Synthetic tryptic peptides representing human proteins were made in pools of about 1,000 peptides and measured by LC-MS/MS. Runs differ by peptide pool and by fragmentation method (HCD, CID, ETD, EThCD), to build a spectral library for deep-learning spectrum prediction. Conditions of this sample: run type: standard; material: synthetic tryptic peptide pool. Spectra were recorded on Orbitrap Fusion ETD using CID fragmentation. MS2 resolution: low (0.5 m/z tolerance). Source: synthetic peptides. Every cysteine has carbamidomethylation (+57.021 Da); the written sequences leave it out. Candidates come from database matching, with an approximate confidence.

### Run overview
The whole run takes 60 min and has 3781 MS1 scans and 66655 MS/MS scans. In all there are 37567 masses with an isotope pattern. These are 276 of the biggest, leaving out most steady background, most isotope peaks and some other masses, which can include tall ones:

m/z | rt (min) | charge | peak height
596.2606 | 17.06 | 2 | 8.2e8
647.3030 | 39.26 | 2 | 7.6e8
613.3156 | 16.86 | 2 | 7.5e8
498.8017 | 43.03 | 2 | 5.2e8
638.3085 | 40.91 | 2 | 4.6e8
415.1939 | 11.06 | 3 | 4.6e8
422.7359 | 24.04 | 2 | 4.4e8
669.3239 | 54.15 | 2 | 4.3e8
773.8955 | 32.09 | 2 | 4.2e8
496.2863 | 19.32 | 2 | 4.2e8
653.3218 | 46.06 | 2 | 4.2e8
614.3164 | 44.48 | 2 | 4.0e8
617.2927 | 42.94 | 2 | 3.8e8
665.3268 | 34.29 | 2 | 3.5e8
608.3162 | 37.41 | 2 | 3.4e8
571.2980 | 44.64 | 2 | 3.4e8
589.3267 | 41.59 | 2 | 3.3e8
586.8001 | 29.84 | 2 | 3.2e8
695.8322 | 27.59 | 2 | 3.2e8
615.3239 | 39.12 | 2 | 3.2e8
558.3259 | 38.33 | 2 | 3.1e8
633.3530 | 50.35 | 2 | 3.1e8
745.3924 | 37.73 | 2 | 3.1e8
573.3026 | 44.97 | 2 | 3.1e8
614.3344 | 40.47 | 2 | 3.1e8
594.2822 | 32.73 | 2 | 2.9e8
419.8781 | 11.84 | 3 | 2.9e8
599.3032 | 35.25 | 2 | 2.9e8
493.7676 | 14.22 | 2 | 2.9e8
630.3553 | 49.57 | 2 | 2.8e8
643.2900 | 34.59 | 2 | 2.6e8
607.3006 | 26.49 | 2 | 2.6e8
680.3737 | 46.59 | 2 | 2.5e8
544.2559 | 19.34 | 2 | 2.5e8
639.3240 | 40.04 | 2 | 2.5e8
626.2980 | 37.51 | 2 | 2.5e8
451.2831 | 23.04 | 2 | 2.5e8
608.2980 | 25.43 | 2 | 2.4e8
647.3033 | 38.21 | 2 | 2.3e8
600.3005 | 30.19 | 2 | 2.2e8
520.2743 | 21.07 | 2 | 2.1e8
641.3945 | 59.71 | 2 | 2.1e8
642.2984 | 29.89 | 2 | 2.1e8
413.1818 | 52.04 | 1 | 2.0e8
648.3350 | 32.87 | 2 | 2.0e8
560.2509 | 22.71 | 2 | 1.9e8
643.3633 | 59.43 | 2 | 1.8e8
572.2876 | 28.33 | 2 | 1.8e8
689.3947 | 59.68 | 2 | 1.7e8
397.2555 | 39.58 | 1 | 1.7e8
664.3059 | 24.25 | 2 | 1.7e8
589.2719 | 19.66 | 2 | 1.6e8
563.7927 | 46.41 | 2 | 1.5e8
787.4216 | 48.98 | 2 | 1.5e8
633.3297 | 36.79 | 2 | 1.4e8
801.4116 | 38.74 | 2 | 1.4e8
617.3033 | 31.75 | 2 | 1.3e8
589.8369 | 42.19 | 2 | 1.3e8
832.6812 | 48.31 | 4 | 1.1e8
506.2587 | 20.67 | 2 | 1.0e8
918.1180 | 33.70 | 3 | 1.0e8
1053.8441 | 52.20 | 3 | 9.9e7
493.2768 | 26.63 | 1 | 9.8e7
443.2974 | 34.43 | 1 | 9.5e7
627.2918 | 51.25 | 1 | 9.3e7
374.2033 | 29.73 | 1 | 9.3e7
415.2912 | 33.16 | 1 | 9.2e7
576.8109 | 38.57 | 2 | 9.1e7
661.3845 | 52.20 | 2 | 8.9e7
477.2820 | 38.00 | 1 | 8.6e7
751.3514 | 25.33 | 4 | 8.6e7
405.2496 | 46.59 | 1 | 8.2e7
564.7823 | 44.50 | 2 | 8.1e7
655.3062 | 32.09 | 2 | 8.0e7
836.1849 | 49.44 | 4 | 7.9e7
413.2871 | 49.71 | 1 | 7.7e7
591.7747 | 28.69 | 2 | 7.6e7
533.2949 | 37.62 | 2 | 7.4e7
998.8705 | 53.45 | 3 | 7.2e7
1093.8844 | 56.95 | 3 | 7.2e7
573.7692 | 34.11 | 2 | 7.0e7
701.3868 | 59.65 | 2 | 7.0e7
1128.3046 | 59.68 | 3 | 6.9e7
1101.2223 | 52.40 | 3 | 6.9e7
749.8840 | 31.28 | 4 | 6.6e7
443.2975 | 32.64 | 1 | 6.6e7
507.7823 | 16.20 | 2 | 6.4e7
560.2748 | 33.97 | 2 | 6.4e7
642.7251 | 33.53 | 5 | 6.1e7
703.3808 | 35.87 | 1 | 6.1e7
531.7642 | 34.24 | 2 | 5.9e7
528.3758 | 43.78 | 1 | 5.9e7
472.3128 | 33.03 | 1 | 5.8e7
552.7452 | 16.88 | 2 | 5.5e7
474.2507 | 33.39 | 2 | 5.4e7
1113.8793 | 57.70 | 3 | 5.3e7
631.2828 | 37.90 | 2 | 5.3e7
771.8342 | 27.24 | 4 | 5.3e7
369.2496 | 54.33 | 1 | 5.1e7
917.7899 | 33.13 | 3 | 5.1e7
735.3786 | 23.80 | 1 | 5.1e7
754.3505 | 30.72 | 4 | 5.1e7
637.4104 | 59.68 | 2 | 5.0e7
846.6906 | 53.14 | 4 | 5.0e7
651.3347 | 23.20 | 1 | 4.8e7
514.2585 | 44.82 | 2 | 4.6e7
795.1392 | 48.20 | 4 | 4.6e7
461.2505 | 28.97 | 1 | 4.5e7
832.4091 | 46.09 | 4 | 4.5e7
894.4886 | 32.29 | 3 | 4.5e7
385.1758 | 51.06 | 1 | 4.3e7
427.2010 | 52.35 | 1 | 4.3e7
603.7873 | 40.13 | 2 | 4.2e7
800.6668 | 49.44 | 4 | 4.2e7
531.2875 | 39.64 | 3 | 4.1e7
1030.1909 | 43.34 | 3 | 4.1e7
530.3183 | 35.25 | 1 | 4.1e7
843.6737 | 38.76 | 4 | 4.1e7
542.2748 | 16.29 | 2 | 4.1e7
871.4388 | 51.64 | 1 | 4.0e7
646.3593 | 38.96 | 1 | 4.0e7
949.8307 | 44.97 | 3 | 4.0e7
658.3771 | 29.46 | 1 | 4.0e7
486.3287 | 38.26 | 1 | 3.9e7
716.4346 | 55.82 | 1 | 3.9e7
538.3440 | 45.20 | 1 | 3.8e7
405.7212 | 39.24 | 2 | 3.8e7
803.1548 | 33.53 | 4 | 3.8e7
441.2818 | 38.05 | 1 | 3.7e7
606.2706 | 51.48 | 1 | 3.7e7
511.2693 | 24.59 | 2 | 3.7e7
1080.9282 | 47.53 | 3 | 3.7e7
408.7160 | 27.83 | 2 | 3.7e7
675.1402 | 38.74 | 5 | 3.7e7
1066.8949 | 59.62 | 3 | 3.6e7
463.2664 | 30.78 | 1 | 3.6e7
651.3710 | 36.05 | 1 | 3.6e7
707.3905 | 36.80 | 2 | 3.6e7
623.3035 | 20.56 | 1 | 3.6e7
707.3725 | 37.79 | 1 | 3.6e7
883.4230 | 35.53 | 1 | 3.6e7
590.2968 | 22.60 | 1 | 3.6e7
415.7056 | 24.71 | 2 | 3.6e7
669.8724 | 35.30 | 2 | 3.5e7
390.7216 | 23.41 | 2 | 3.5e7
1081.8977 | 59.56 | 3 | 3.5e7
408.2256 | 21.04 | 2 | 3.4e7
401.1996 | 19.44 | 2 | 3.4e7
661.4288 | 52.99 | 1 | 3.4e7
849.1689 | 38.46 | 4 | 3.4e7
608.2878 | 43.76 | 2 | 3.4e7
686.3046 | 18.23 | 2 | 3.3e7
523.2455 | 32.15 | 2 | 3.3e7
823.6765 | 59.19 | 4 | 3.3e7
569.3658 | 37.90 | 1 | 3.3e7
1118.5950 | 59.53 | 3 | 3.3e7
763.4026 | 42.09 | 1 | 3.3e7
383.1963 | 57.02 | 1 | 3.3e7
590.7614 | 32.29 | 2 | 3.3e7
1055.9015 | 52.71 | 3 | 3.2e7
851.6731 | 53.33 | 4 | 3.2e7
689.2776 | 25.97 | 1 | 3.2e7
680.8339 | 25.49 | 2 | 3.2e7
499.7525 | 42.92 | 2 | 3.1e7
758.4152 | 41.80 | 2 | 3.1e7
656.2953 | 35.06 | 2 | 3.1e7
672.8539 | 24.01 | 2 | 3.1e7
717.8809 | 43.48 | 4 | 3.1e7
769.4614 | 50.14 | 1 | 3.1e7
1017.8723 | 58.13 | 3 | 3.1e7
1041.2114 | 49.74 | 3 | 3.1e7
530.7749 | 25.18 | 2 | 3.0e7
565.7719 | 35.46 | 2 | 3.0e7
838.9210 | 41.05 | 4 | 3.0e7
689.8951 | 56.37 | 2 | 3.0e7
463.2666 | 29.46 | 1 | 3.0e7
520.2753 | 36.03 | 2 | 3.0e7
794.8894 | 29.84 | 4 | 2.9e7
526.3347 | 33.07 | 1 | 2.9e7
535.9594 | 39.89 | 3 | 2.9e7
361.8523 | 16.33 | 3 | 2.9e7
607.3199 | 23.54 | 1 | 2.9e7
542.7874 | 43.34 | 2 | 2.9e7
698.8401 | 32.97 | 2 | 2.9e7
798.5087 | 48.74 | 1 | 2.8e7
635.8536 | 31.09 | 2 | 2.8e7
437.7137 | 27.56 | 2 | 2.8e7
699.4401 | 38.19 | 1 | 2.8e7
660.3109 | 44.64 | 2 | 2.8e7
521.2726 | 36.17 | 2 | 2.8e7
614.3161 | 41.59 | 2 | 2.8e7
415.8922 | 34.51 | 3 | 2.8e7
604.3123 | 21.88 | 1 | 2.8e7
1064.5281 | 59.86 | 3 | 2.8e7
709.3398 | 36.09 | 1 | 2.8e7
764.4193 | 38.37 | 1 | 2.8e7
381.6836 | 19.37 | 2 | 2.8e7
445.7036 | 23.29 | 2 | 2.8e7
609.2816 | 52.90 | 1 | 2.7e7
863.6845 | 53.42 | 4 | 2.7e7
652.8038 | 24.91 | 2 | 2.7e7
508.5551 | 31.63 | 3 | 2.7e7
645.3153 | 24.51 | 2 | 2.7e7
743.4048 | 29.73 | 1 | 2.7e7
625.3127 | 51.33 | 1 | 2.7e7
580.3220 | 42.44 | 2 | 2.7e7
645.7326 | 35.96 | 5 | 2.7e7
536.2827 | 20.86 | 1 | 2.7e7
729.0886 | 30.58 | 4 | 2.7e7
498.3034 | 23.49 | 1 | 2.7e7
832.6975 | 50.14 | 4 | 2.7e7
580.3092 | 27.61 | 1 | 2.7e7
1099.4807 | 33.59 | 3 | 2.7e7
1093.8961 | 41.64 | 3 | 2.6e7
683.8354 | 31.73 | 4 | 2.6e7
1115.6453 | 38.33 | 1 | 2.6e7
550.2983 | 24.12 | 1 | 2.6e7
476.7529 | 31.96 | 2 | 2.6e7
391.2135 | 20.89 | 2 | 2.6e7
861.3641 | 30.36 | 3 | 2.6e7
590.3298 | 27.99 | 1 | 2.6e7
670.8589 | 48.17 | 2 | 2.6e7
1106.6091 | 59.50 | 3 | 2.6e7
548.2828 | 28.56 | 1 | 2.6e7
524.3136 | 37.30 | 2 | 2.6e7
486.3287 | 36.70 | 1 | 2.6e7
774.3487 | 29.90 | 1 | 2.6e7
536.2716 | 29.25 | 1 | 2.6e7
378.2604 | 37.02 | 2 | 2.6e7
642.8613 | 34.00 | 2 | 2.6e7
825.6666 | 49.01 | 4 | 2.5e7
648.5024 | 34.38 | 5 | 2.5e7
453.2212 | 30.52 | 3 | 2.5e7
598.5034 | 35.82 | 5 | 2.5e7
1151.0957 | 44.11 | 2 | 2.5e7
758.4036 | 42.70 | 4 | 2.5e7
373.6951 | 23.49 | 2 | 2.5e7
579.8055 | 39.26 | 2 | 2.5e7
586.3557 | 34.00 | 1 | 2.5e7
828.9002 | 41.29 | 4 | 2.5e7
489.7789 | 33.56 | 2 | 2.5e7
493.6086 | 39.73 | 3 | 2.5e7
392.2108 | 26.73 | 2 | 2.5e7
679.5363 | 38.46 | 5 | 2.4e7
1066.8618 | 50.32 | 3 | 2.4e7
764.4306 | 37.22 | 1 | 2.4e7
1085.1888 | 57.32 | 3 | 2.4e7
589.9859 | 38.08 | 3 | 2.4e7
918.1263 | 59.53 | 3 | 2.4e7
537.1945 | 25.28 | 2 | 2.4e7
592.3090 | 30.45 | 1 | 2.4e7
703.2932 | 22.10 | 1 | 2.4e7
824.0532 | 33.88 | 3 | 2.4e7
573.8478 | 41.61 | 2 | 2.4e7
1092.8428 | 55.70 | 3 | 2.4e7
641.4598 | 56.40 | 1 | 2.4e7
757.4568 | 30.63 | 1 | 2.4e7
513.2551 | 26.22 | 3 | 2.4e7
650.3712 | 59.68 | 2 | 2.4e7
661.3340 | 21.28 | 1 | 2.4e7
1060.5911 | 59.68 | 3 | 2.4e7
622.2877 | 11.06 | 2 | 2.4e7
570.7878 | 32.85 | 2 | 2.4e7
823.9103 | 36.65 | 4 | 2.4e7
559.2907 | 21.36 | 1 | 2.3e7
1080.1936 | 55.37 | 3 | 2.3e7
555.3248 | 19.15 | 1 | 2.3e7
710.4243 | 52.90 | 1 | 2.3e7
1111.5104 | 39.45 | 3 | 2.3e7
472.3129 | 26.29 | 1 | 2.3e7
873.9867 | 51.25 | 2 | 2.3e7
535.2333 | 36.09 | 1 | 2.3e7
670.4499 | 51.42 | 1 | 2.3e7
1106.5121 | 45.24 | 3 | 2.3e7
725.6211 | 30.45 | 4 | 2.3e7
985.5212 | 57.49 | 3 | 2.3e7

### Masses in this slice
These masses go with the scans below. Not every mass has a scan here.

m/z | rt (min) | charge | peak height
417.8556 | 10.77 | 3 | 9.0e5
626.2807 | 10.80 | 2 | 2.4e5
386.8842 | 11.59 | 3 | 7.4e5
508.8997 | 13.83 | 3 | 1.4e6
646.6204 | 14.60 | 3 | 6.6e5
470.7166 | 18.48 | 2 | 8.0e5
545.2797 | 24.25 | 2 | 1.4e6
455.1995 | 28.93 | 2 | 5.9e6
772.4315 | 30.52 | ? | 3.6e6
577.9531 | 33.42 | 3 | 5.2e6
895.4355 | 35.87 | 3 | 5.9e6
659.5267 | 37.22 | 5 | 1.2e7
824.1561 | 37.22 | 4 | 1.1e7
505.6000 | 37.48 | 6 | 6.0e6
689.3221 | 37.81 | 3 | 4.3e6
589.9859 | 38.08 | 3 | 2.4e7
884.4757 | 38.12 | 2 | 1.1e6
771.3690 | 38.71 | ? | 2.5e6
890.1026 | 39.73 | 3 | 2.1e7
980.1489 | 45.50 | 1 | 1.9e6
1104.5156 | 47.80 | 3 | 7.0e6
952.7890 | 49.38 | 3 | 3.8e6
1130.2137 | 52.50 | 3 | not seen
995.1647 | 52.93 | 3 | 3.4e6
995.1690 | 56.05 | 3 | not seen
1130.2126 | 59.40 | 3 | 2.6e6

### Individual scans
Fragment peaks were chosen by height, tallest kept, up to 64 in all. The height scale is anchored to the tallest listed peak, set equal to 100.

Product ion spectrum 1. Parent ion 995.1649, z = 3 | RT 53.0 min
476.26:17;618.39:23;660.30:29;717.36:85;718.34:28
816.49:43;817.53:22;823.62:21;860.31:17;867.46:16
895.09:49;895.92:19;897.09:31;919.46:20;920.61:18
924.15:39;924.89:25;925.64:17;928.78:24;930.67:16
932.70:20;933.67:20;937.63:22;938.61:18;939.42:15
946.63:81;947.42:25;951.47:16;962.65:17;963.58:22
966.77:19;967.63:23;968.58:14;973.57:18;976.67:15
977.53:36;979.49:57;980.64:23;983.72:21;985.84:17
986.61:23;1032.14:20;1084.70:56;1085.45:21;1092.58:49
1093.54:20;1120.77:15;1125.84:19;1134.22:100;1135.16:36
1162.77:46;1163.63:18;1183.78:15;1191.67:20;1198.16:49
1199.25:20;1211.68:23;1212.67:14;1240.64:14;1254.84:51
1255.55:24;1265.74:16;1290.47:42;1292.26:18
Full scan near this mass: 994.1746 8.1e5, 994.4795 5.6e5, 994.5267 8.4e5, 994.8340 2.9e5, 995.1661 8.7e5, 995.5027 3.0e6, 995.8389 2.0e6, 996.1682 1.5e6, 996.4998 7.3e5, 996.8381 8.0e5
Top hit: PHGAVGVPDQEGISDADFVLYVGALATER
Confidence: high
Peak annotations: 1134.22 b22 2+, 717.36 y7, 946.63 b19 2+, 979.49 y9, 1084.70 b21 2+, 1254.84 b25 2+, 1198.16 b24 2+, 1092.58 y10, 1162.77 b23 2+, 816.49 y8, 1290.47 b26 2+, 897.09 b18 2+, 660.30 y6, 718.34 y7 M+1, 980.64 y9 M+1, 618.39 b7, 817.53 y8 M+1, 823.62 b17 2+, 1093.54 y10 M+1, 1191.67 y11, 476.26 y4, 1183.78 y22 2+

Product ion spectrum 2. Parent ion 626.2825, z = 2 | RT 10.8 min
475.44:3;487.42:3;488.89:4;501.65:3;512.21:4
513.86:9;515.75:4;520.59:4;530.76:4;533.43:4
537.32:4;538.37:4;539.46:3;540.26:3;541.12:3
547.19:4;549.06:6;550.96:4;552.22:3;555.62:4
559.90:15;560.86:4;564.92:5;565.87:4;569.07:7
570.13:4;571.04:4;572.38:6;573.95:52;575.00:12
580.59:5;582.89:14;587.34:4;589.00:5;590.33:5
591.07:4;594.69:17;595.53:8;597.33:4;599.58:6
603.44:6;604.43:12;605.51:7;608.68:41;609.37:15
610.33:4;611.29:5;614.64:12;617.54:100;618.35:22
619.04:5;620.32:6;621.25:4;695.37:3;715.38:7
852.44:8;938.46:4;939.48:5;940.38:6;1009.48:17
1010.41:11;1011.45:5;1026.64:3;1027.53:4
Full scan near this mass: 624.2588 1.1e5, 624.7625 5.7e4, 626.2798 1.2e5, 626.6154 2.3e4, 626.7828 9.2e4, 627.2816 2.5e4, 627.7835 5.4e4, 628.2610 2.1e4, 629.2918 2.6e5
Top hit: GPASSHCQLAHS
Confidence: very high
Peak annotations: 617.54 precursor-H2O 2+, 573.95 b11 2+, 1009.48 b10, 1010.41 b10 M+1, 513.86 y9 2+, 852.44 y7, 715.38 y6, 939.48 y8, 938.46 b9

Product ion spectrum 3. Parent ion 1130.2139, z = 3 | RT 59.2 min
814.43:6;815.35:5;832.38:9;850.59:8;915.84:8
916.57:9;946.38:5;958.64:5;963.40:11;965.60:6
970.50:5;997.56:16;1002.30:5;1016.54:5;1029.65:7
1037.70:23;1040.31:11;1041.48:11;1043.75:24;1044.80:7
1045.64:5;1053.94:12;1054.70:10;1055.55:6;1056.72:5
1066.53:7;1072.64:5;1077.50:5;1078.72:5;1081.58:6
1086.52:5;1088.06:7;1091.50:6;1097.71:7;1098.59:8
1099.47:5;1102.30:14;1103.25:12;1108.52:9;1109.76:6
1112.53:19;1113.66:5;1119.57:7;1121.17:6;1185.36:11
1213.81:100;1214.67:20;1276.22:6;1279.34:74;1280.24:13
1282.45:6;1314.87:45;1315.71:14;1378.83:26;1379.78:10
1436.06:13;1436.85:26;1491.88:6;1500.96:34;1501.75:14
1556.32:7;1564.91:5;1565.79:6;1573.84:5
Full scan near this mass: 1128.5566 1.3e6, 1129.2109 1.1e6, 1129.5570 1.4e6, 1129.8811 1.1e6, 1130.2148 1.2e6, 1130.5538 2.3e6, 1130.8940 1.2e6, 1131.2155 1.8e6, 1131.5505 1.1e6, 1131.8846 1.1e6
Top hit: FLQEDQAMGVYLYGELMVSEDARQQQLAR
Confidence: very high
Peak annotations: 1213.81 y21 2+, 1279.34 y22 2+, 1314.87 y23 2+, 1500.96 y26 2+, 1378.83 y24 2+ or b24-H2O 2+, 1043.75 y27 3+, 997.56 y17 2+, 1436.06 y25 2+, 1053.94 y18 2+, 1185.36 y20 2+, 963.40 b8, 832.38 b7, 915.84 y16 2+, 1088.06 b19 2+, 1119.57 b10, 1282.45 b11, 1564.91 y27 2+, 970.50 y8, 946.38 b8-NH3

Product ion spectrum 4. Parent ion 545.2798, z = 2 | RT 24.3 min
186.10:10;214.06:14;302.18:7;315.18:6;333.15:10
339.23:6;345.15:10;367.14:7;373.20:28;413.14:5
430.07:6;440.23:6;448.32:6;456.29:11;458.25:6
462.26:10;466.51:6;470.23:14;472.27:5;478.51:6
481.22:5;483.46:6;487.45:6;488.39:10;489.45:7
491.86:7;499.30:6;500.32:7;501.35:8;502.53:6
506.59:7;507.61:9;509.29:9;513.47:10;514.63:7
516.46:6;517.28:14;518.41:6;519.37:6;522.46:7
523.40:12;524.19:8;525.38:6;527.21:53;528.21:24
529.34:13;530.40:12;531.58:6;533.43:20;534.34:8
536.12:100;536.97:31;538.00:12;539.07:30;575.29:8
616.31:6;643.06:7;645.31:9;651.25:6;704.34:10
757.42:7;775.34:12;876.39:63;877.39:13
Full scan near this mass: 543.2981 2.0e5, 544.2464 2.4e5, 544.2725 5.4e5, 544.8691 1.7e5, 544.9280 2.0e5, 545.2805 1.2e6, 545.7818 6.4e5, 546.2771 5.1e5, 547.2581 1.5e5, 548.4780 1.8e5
Top hit: NVTAEIEGTR
Confidence: very high
Peak annotations: 536.12 precursor-H2O 2+, 876.39 y8, 214.06 b2, 877.39 y8 M+1, 775.34 y7, 462.26 y4, 704.34 y6, 488.39 y9 2+, 333.15 y3, 186.10 a2, 575.29 y5

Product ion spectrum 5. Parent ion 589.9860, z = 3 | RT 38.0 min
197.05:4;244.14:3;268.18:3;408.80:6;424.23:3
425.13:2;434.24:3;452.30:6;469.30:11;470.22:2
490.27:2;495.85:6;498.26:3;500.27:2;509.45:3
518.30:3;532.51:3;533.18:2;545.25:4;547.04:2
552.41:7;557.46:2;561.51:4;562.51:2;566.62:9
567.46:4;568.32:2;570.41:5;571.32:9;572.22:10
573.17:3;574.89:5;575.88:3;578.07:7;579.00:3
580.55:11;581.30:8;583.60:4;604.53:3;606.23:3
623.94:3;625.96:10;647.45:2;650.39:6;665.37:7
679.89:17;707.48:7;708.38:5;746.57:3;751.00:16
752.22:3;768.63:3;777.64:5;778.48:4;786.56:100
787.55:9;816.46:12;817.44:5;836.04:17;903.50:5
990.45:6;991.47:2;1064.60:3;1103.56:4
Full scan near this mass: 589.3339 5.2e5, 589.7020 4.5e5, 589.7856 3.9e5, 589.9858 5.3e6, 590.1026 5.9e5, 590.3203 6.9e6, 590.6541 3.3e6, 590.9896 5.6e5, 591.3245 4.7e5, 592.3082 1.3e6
Top hit: PVASYFLSSPLHPQPK
Confidence: very high
Peak annotations: 786.56 y14 2+, 836.04 y15 2+, 751.00 y13 2+, 816.46 y7, 469.30 y4, 625.96 y11 2+, 707.48 y12 2+, 552.41 y10 2+, 665.37 b6, 990.45 y9, 650.39 b12 2+, 495.85 y9 2+, 817.44 y7 M+1, 903.50 y8, 1103.56 y10, 197.05 b2, 606.23 y5, 518.30 b5, 268.18 b3, 244.14 y2, 991.47 y9 M+1, 470.22 y4 M+1, 500.27 b5-H2O

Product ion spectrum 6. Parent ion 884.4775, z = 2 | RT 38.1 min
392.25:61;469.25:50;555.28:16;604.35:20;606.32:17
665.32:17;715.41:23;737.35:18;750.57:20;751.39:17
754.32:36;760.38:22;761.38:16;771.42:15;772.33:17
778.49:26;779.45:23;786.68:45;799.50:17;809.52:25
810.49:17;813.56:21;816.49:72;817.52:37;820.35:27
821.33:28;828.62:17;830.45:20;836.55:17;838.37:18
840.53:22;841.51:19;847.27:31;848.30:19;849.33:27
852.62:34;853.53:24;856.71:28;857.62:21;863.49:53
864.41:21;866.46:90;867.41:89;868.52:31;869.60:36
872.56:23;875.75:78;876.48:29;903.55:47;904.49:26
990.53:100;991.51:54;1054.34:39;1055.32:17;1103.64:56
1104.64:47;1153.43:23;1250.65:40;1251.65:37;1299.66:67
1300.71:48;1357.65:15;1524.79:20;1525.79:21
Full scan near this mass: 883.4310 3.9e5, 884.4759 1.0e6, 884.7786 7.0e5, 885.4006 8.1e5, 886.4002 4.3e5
The same neutral mass as scan 5, at another charge and at about the same time. The peaks in common include scan 5's b6, y4, y5, y7, y8, y9, y10 and y14 2+.
Top hit: PVASYFLSSPLHPQPK
Confidence: very high
Peak annotations: 990.53 y9, 875.75 precursor-H2O 2+, 816.49 y7, 1299.66 b12, 1103.64 y10, 991.51 y9 M+1, 469.25 y4, 1300.71 b12 M+1, 903.55 y8, 1104.64 y10 M+1, 786.68 y14 2+, 1250.65 y11, 1251.65 y11 M+1, 817.52 y7 M+1, 904.49 y8 M+1, 778.49 b7, 760.38 b7-H2O, 1525.79 b14 M+1, 1524.79 b14, 606.32 y5, 799.50 y7-NH3, 665.32 b6

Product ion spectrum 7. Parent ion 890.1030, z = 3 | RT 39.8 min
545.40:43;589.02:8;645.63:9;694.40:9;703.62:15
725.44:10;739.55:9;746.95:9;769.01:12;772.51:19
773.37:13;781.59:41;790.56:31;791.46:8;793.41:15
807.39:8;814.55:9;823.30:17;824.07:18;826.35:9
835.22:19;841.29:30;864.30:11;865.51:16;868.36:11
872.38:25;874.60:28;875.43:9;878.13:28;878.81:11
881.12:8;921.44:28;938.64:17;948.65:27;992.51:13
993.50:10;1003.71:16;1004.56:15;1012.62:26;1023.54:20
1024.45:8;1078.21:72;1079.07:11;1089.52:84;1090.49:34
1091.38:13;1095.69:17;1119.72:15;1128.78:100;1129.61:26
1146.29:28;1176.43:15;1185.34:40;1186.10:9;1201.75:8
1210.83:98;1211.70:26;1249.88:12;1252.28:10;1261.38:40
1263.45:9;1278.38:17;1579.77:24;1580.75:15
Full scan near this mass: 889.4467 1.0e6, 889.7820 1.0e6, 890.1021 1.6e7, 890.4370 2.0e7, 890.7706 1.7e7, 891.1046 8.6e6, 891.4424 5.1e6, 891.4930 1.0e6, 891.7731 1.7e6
Top hit: LGELTMQLHPVADSSPAGAKWTETE
Confidence: very high
Peak annotations: 1128.78 y21 2+, 1210.83 b23 2+, 1089.52 y10, 1078.21 y20 2+, 545.40 y10 2+, 781.59 b15-H2O 2+, 1185.34 y22 2+, 1261.38 b24 2+, 1090.49 y10 M+1, 790.56 b15 2+ or y22 3+, 841.29 b24 3+, 921.44 y8, 1146.29 b22 2+, 874.60 b17 2+, 948.65 y18 2+, 1012.62 y19 2+, 1579.77 b15, 1023.54 b9, 823.30 y16 2+, 1095.69 b21 2+, 938.64 b19 2+, 1278.38 y24 2+, 865.51 b17-H2O 2+, 703.62 b13 2+, 1580.75 b15 M+1, 1176.43 y11, 793.41 y6, 992.51 y9, 1249.88 y23 2+, 864.30 y7, 868.36 b8-H2O, 993.50 y9 M+1, 725.44 y14 2+, 1252.28 b24-H2O 2+, 1263.45 y12, 694.40 b13-H2O 2+, 589.02 y11 2+ or y17-H2O 3+, 1201.75 b23-H2O 2+ or b11-H2O, 1024.45 b9 M+1

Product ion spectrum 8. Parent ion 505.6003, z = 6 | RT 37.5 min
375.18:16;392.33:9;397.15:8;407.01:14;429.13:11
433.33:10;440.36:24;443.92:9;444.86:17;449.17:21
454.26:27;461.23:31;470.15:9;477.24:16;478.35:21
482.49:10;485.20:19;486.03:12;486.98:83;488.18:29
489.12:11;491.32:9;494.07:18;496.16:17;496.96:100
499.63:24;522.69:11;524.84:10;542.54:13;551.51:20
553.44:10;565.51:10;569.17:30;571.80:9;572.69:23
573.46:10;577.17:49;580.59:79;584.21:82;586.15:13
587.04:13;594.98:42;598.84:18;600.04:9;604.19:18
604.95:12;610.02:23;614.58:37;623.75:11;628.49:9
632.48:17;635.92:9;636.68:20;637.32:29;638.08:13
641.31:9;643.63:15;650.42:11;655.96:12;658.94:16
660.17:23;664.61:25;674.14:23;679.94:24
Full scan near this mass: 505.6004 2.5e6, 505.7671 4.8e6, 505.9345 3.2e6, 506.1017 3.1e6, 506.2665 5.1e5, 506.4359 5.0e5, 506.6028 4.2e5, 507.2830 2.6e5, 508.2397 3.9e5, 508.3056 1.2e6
Top hit: LGSSFHLHLPEPHIFQSEGKIGNQVEK
Confidence: high
Peak annotations: 496.96 b9 2+, 486.98 y9 2+, 594.98 y11 2+, 614.58 b16 3+, 375.18 y3

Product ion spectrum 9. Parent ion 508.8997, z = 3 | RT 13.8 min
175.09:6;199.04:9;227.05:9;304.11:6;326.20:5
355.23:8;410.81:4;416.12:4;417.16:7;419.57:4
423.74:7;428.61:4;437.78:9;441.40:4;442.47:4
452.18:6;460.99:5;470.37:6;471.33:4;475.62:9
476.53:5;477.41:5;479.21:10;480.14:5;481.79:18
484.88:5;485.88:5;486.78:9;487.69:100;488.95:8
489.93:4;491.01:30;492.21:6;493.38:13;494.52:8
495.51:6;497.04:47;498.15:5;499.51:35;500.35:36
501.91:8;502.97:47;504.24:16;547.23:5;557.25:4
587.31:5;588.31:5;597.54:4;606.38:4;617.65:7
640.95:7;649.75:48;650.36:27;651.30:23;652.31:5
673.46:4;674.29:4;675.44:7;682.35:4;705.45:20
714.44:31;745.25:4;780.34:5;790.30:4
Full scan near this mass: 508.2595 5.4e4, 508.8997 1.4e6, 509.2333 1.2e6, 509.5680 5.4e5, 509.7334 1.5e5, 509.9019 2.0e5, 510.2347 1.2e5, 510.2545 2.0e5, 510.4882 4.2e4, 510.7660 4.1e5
Top hit: PESKDSTEM[Oxidation]SLER
Confidence: very high
Peak annotations: 649.75 y11 2+, 502.97 precursor-H2O 3+, 714.44 y12 2+, 705.45 y12-H2O 2+, 504.24 y4, 437.78 b8 2+, 199.04 a2, 227.05 b2, 417.16 y3, 175.09 y1, 304.11 y2, 780.34 y6, 484.88 y8 2+, 745.25 b7, 557.25 b5, 606.38 y10 2+

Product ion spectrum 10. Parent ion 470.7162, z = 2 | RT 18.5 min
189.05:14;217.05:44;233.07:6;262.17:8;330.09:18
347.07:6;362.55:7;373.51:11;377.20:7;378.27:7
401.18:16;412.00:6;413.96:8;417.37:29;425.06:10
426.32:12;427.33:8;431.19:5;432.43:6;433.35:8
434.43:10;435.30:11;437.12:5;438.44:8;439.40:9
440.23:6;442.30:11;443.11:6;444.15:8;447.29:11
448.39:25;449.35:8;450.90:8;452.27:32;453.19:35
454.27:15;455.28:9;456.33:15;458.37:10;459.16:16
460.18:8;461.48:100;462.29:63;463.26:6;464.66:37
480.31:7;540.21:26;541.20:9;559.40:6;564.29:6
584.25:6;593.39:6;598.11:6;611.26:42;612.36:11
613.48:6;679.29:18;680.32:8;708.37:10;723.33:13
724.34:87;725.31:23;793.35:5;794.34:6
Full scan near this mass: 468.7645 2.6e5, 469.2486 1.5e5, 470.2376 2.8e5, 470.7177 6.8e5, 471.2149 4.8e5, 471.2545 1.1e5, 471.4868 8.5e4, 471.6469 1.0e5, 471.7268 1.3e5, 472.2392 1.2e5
Top hit: SELAYDDK
Confidence: very high
Peak annotations: 461.48 precursor-H2O 2+, 724.34 y6, 217.05 b2, 611.26 y5, 540.21 y4, 725.31 y6 M+1, 679.29 b6, 330.09 b3, 401.18 b4, 189.05 a2, 612.36 y5 M+1, 541.20 y4 M+1, 680.32 b6 M+1, 262.17 y2, 377.20 y3, 564.29 b5, 794.34 b7

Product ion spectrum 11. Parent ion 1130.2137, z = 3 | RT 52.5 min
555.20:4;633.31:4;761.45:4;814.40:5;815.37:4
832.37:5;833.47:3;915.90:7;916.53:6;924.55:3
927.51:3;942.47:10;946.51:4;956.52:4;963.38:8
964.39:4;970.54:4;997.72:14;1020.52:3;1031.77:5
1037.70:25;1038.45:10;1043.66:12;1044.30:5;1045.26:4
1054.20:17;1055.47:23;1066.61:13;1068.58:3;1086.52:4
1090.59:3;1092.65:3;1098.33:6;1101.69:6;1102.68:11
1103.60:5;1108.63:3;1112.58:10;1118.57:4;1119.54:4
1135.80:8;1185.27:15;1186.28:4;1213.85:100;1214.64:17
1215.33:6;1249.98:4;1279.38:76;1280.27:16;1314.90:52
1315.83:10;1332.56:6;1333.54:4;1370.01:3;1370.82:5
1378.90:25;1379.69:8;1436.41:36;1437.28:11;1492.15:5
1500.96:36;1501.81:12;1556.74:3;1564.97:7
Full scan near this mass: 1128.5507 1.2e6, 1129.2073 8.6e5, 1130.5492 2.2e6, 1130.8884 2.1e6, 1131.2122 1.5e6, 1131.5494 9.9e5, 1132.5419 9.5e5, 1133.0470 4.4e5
The same precursor as scan 3, but 7 min earlier. The peaks in common include that scan's y20 2+, y21 2+, y22 2+, y23 2+, y25 2+, y26 2+, y27 2+ and y27 3+.
Top hit: FLQEDQAMGVYLYGELMVSEDARQQQLAR
Confidence: very high
Peak annotations: 1213.85 y21 2+, 1279.38 y22 2+, 1314.90 y23 2+, 1436.41 y25 2+, 1500.96 y26 2+, 1378.90 y24 2+ or b24-H2O 2+, 1037.70 y27-H2O 3+, 1054.20 y18 2+, 1185.27 y20 2+, 997.72 y17 2+, 1043.66 y27 3+, 963.38 b8, 1135.80 y19 2+, 915.90 y16 2+, 1564.97 y27 2+, 832.37 b7, 964.39 b8 M+1, 1119.54 b10, 970.54 y8, 633.31 b5, 761.45 b6, 1020.52 b9, 833.47 b7 M+1, 1068.58 y9-NH3

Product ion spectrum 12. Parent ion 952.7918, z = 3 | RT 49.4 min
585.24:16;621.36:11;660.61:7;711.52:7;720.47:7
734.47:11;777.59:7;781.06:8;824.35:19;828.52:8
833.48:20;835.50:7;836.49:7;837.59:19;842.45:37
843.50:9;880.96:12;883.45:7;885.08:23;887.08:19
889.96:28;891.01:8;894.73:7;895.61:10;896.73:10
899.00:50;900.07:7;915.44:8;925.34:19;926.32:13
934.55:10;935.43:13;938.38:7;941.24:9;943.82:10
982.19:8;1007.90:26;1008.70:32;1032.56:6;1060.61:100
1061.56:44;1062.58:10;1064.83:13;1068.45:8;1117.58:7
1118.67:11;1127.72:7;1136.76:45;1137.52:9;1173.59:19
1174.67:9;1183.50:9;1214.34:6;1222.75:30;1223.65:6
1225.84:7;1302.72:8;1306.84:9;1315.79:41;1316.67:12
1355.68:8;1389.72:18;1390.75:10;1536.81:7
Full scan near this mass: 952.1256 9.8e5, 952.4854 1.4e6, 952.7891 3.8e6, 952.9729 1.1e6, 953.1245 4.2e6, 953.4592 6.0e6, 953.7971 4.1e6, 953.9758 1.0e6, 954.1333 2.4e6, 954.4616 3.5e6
Top hit: PEGEGDGSLPEDHFSELPQVDTILFK
Confidence: very high
Peak annotations: 1060.61 y9, 899.00 b17 2+, 1136.76 y20 2+, 1061.56 y9 M+1, 1315.79 y24 2+, 842.45 b16 2+ or b9, 1222.75 y22 2+, 889.96 b17-H2O 2+, 1007.90 y17 2+, 833.48 b16-H2O 2+, 824.35 b9-H2O, 837.59 y14 2+, 1173.59 y10, 1389.72 y12, 585.24 b6, 1064.83 y18 2+, 1118.67 b21 2+, 621.36 y5, 734.47 b14 2+, 1390.75 y12 M+1, 1183.50 b12, 1174.67 y10 M+1, 828.52 y14-H2O 2+, 1355.68 b25 2+, 1068.45 b11, 1302.72 y11, 1127.72 y20-H2O 2+, 1536.81 y13, 938.38 b18-H2O 2+, 1225.84 b23 2+, 835.50 y7

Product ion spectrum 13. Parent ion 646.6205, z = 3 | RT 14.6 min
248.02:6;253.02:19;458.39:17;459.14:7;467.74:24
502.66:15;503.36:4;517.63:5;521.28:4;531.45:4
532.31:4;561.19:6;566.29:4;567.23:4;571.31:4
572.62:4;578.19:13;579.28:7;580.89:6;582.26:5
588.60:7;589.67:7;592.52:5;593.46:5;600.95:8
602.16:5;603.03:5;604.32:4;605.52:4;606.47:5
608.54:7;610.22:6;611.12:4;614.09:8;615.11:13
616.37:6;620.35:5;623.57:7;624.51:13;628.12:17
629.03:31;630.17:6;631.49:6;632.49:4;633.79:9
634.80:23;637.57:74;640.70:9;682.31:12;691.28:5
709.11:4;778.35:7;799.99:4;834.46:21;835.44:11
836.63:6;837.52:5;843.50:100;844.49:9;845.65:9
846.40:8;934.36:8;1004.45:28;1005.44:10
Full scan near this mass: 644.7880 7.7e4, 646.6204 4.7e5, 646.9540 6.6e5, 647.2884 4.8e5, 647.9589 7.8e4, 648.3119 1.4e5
Top hit: DHPSSAHSDPESLGGTDTK
Confidence: high
Peak annotations: 843.50 y17 2+, 1004.45 y10, 467.74 b9 2+, 834.46 y17-H2O 2+, 253.02 b2, 502.66 y10 2+, 624.51 b12 2+, 578.19 y6, 615.11 b12-H2O 2+, 1005.44 y10 M+1, 845.65 b17 2+, 640.70 precursor-H2O 3+, 934.36 b9, 778.35 y8, 248.02 y2, 580.89 b11 2+, 561.19 y6-NH3, 691.28 y7, 521.28 y5

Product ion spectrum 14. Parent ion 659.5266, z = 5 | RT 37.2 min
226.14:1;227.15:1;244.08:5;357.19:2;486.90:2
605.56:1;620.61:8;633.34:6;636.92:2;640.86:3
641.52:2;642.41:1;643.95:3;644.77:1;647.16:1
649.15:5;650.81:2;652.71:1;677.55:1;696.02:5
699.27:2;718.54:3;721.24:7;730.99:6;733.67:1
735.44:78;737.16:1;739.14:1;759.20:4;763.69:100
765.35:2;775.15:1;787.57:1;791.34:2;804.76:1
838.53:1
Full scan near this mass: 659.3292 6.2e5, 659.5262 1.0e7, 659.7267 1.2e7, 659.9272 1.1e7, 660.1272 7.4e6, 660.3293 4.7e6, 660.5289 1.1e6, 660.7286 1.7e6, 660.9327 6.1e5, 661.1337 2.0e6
Top hit: DQLGSSFHSHLPELHMFQTEGKIGNQVEK
Confidence: high
Peak annotations: 735.44 b7, 620.61 y16 3+, 244.08 b2, 696.02 y18 3+

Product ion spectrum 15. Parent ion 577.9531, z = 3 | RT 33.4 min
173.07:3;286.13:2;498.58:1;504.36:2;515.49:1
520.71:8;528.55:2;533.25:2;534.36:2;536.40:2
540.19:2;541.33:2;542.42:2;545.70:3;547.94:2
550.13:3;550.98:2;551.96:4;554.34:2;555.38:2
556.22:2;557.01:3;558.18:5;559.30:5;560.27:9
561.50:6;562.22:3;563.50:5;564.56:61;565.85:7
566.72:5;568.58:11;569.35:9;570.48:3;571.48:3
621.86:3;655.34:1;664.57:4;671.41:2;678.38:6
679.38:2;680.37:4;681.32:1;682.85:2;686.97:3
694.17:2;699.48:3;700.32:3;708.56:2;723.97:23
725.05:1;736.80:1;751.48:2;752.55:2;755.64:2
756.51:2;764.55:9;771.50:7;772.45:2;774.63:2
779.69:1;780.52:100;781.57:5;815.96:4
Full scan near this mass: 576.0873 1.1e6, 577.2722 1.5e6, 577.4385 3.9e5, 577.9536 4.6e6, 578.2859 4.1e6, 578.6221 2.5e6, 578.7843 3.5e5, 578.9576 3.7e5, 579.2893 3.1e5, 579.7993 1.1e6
Top hit: TALSNSPHSRYLAEW
Confidence: very high
Peak annotations: 780.52 y13 2+, 723.97 y12 2+, 764.55 b14 2+, 520.71 y13 3+, 664.57 b12 2+, 815.96 y14 2+, 680.37 y11 2+, 173.07 b2

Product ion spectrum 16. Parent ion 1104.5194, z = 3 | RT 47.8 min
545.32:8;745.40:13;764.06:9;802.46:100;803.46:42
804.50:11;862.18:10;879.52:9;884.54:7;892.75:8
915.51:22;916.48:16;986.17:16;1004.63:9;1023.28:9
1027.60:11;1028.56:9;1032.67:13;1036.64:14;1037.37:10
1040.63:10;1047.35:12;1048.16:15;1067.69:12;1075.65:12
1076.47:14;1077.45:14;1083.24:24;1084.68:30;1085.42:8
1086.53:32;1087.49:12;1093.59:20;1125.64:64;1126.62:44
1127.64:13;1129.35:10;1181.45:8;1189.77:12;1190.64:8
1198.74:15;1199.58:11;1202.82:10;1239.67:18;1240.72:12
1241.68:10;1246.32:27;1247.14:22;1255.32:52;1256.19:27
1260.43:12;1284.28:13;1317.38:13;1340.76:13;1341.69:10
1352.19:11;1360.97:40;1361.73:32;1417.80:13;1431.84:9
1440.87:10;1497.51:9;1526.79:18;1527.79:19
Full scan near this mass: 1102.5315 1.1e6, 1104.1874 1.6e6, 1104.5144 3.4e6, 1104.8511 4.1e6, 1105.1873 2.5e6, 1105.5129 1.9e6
Top hit: SETCISNDFYSHM[Oxidation]PVGETNPLIGSLLQER at M+1
Confidence: low
Alternatives: SETCISNDFYSHM[Oxidation]PVGETN[Deamidated]PLIGSLLQER [very low]
Either deamidation, or the instrument picked a heavier isotope.
Peak annotations (best match): 802.46 y7, 1125.64 y10, 1255.32 b22 2+, 1126.62 y10 M+1, 803.46 y7 M+1, 1360.97 y24 2+, 1084.68 b19-H2O 2+, 915.51 y8, 1093.59 b19 2+, 1527.79 y14 M+1, 1526.79 y14, 1239.67 y11, 986.17 b17 2+, 916.48 y8 M+1, 1198.74 b21 2+, 1036.64 b18 2+, 1317.38 y23 2+, 1340.76 y12, 745.40 y6, 1240.72 y11 M+1, 1260.43 y22 2+, 1027.60 b18-H2O 2+, 1202.82 y21 2+, 1129.35 y20 2+, 862.18 y16 2+, 1341.69 y12 M+1, 1037.37 b9-NH3, 764.06 y14 2+, 1028.56 y9, 1497.51 y26 2+, 892.75 b15 2+, 545.32 y4

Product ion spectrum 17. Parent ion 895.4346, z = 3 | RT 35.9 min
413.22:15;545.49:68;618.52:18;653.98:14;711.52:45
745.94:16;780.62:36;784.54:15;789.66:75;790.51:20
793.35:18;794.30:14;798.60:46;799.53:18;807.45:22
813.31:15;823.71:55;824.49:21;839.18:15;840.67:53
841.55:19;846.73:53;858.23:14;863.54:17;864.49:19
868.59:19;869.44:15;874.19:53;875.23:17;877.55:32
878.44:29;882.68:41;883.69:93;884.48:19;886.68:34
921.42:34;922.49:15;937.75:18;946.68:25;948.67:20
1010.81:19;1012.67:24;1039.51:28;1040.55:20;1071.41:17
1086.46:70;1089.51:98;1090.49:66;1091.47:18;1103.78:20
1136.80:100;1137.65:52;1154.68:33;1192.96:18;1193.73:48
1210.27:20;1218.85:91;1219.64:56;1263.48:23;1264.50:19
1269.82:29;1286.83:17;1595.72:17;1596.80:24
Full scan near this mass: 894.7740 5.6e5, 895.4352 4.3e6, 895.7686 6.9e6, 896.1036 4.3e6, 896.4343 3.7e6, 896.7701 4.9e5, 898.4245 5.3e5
Against scan 7, this peptide measures about 15.99 Da heavier. Shared peaks include scan 7's y7, y8, y10, y10 2+, y12, y16 2+, y18 2+ and y19 2+. Shifted by that mass, divided by the ion's charge: scan 7's b9 to 1039.51, b13 2+ to 711.52, b15 to 1595.72, b17 2+ to 882.68, b19 2+ to 946.68.
Top hit: LGELTM[Oxidation]QLHPVADSSPAGAKWTETE
Confidence: very high
Peak annotations: 1136.80 y21 2+ or b10, 1089.51 y10, 1218.85 b23 2+, 789.66 b7 or b15-H2O 2+, 1086.46 y20 2+, 545.49 y10 2+, 1090.49 y10 M+1, 823.71 y16 2+, 846.73 b24 3+ or b16 2+, 798.60 b15 2+, 711.52 b13 2+, 882.68 b17 2+, 921.42 y8, 1039.51 b9, 946.68 b19 2+, 1012.67 y19 2+, 1263.48 y12, 1040.55 b9 M+1, 1103.78 b21 2+, 948.67 y18 2+, 1264.50 y12 M+1, 864.49 y7, 1010.81 b20 2+, 793.35 y6, 1192.96 y22 2+, 937.75 b19-H2O 2+, 618.52 b11 2+, 1595.72 b15, 745.94 b14-H2O 2+, 413.22 b4, 922.49 y8 M+1, 653.98 b12 2+

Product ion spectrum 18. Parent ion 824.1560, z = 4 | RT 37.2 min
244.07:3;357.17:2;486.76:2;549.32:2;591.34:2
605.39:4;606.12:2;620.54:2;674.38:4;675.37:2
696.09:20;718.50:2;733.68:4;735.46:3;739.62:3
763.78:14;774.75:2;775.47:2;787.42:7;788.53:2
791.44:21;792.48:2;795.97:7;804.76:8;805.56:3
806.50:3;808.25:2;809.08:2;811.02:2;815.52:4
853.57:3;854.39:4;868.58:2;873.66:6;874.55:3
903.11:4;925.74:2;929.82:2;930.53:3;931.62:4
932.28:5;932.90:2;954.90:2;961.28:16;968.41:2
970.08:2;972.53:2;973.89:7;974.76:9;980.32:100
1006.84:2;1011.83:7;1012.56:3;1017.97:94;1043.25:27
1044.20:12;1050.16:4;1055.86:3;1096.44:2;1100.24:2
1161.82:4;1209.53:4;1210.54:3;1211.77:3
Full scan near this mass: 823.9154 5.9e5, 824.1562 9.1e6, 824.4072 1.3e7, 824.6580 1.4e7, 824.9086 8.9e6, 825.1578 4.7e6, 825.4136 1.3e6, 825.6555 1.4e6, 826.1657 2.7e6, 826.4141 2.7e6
Same neutral mass as scan 14, in a different charge state and at about the same time. Shared peaks include that scan's b2, b7 and y18 3+.
Top hit: DQLGSSFHSHLPELHMFQTEGKIGNQVEK
Confidence: very high
Peak annotations: 1017.97 y27 3+, 1043.25 y18 2+, 696.09 y18 3+, 961.28 y25 3+, 804.76 y14 2+, 787.42 y7, 873.66 y15 2+, 605.39 b11 2+, 1209.53 b11, 854.39 b8-H2O, 674.38 y6, 1161.82 b20 2+, 1210.54 b11 M+1, 735.46 b7, 244.07 b2, 788.53 y7 M+1, 972.53 y9, 1096.44 b10, 675.37 y6 M+1

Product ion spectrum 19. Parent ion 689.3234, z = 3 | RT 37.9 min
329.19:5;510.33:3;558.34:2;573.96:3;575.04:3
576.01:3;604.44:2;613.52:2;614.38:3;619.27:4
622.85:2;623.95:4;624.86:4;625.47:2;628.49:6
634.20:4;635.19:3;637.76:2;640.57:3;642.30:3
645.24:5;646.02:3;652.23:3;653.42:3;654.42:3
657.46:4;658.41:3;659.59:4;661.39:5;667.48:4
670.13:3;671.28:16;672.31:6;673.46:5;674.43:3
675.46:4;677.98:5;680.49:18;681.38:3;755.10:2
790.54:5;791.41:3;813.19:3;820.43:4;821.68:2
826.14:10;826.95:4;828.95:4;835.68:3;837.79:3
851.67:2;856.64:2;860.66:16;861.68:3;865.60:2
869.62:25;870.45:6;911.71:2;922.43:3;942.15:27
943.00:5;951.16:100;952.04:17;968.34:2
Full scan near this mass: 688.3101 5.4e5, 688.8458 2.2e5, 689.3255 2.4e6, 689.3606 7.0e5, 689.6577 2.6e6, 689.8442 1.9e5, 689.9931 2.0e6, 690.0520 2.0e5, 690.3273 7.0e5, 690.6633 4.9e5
Top hit: GDGPCHPAAGVNIHPVASYF
Confidence: very high
Peak annotations: 951.16 b19 2+, 942.15 b19-H2O 2+, 869.62 b18 2+, 860.66 b18-H2O 2+, 826.14 b17 2+, 329.19 y2, 820.43 y7

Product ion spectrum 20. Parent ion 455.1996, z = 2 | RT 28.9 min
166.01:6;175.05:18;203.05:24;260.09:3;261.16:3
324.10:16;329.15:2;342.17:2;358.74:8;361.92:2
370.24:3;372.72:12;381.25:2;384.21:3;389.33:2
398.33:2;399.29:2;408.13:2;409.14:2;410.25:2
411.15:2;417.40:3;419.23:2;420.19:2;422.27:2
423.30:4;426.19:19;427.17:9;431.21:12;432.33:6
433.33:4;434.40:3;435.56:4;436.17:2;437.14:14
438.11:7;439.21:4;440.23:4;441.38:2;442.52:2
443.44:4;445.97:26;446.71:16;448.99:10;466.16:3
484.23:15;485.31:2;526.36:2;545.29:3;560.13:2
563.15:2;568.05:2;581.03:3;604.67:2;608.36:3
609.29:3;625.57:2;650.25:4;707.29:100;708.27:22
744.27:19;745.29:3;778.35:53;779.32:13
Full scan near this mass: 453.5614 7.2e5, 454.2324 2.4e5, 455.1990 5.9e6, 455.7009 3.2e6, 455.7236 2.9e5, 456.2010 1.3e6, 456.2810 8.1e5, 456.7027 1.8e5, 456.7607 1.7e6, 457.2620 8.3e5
Top hit: MAGSHPYF
Confidence: very high
Peak annotations: 707.29 y6, 778.35 y7, 445.97 precursor-H2O 2+, 203.05 b2, 708.27 y6 M+1, 426.19 y3, 744.27 b7, 175.05 a2, 484.23 b5, 779.32 y7 M+1, 372.72 b7 2+, 166.01 y1, 650.25 y5, 745.29 b7 M+1, 466.16 b5-H2O, 260.09 b3, 485.31 b5 M+1, 408.13 y3-H2O

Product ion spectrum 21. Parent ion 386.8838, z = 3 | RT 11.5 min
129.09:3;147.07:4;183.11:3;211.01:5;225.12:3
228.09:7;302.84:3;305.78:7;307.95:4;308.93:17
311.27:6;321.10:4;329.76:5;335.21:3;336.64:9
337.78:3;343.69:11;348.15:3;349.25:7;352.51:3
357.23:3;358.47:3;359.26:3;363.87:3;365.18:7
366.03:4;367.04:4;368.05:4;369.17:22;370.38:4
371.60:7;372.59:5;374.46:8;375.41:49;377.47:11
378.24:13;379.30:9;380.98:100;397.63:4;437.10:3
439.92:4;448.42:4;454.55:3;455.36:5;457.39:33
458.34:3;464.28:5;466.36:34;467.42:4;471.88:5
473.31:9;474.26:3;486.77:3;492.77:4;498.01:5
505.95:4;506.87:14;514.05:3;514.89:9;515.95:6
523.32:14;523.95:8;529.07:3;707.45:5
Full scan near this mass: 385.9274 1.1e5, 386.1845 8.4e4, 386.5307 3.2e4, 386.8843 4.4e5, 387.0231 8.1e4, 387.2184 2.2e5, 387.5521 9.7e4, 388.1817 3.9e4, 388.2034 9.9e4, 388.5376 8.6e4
Top hit: LNHSPHVQVK
Confidence: very high
Peak annotations: 380.98 precursor-H2O 3+, 466.36 y8 2+, 457.39 b8 2+, 506.87 b9 2+, 523.32 y9 2+, 343.69 b6 2+, 473.31 y4, 365.18 b3, 707.45 y6, 147.07 y1, 474.26 y4 M+1

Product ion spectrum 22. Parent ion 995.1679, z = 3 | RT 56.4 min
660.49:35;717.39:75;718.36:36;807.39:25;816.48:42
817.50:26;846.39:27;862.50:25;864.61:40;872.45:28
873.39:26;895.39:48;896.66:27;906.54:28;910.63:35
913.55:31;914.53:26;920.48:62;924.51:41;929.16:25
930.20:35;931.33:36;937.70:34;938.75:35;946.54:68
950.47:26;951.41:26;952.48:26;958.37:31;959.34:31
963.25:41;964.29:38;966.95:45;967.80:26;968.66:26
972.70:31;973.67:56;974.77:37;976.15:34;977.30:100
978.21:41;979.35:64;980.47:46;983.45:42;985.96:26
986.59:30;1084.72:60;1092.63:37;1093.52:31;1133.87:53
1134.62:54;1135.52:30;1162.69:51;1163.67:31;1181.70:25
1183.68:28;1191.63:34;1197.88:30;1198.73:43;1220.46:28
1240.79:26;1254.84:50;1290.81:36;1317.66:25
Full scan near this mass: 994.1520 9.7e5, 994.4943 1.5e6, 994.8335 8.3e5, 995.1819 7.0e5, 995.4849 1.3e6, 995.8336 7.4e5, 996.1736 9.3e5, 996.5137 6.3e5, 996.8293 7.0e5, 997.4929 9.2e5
The same precursor as scan 1, but 3 min later. Recurring here: scan 1's b25 2+, y6, y7, y8, y9, y10, y11 and y22 2+.
Top hit: PHGAVGVPDQEGISDADFVLYVGALATER
Confidence: high
Peak annotations: 717.39 y7, 946.54 b19 2+, 979.35 y9, 920.48 y17 2+, 1084.72 b21 2+, 1162.69 b23 2+, 1254.84 b25 2+, 980.47 y9 M+1, 816.48 y8, 1092.63 y10, 718.36 y7 M+1, 660.49 y6, 1191.63 y11, 1093.52 y10 M+1, 958.37 b10, 1183.68 y22 2+, 817.50 y8 M+1

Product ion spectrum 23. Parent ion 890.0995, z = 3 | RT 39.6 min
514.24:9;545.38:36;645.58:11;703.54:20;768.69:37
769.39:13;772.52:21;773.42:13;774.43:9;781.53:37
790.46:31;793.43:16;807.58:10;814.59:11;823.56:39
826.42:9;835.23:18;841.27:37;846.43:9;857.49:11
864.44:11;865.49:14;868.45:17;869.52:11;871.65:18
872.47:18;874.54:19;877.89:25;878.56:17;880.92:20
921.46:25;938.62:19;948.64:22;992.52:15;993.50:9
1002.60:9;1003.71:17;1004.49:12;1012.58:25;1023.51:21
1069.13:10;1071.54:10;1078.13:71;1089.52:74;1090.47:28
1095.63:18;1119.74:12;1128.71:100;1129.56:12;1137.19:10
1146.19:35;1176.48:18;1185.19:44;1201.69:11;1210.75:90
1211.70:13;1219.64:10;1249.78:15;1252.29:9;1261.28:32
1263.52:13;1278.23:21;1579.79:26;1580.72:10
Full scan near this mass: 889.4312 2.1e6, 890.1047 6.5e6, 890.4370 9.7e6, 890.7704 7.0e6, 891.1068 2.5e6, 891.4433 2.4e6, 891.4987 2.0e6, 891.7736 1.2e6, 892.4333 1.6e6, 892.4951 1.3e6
The same precursor as scan 7 and at about the same time. Shared peaks include scan 7's y16 2+, y18 2+, y19 2+, y20 2+, y21 2+, y22 2+, y23 2+ and y24 2+.
Top hit: LGELTMQLHPVADSSPAGAKWTETE
Confidence: very high
Peak annotations: 1128.71 y21 2+, 1210.75 b23 2+, 1089.52 y10, 1078.13 y20 2+, 1185.19 y22 2+, 823.56 y16 2+, 841.27 b24 3+, 781.53 b15-H2O 2+, 545.38 y10 2+, 1146.19 b22 2+, 1261.28 b24 2+, 790.46 b15 2+, 1090.47 y10 M+1, 1579.79 b15, 1012.58 y19 2+, 921.46 y8, 948.64 y18 2+, 1278.23 y24 2+, 1023.51 b9, 703.54 b13 2+, 938.62 b19 2+, 874.54 b17 2+, 1176.48 y11, 1095.63 b21 2+, 868.45 b8-H2O, 793.43 y6, 992.52 y9, 1249.78 y23 2+, 865.49 b17-H2O 2+, 1263.52 y12, 869.52 b8-H2O M+1, 864.44 y7, 1201.69 b11-H2O or b23-H2O 2+, 1580.72 b15 M+1, 1137.19 b22-H2O 2+, 1071.54 y10-H2O, 807.58 b23 3+, 1219.64 b11, 993.50 y9 M+1, 1252.29 b24-H2O 2+, 1002.60 b20 2+, 514.24 b5

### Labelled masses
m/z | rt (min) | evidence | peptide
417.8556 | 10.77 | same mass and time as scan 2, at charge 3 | GPASSHCQLAHS
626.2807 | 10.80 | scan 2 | GPASSHCQLAHS
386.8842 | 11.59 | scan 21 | LNHSPHVQVK
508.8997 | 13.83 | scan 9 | PESKDSTEM[Oxidation]SLER
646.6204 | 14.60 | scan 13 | DHPSSAHSDPESLGGTDTK
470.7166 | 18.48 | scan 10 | SELAYDDK
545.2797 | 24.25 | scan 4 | NVTAEIEGTR
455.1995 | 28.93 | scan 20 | MAGSHPYF
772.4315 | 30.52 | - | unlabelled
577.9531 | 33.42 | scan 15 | TALSNSPHSRYLAEW
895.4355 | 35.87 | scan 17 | LGELTM[Oxidation]QLHPVADSSPAGAKWTETE
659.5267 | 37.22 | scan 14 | DQLGSSFHSHLPELHMFQTEGKIGNQVEK
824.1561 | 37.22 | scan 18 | DQLGSSFHSHLPELHMFQTEGKIGNQVEK
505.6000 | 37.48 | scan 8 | LGSSFHLHLPEPHIFQSEGKIGNQVEK
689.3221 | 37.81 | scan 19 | GDGPCHPAAGVNIHPVASYF
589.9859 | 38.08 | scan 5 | PVASYFLSSPLHPQPK
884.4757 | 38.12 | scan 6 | PVASYFLSSPLHPQPK
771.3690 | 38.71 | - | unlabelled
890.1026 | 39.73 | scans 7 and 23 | LGELTMQLHPVADSSPAGAKWTETE
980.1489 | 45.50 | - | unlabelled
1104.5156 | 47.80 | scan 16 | SETCISNDFYSHM[Oxidation]PVGETNPLIGSLLQER at M+1 (uncertain)
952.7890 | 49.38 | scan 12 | PEGEGDGSLPEDHFSELPQVDTILFK
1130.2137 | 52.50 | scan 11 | FLQEDQAMGVYLYGELMVSEDARQQQLAR
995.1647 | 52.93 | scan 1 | PHGAVGVPDQEGISDADFVLYVGALATER
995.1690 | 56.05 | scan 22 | PHGAVGVPDQEGISDADFVLYVGALATER
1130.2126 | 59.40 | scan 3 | FLQEDQAMGVYLYGELMVSEDARQQQLAR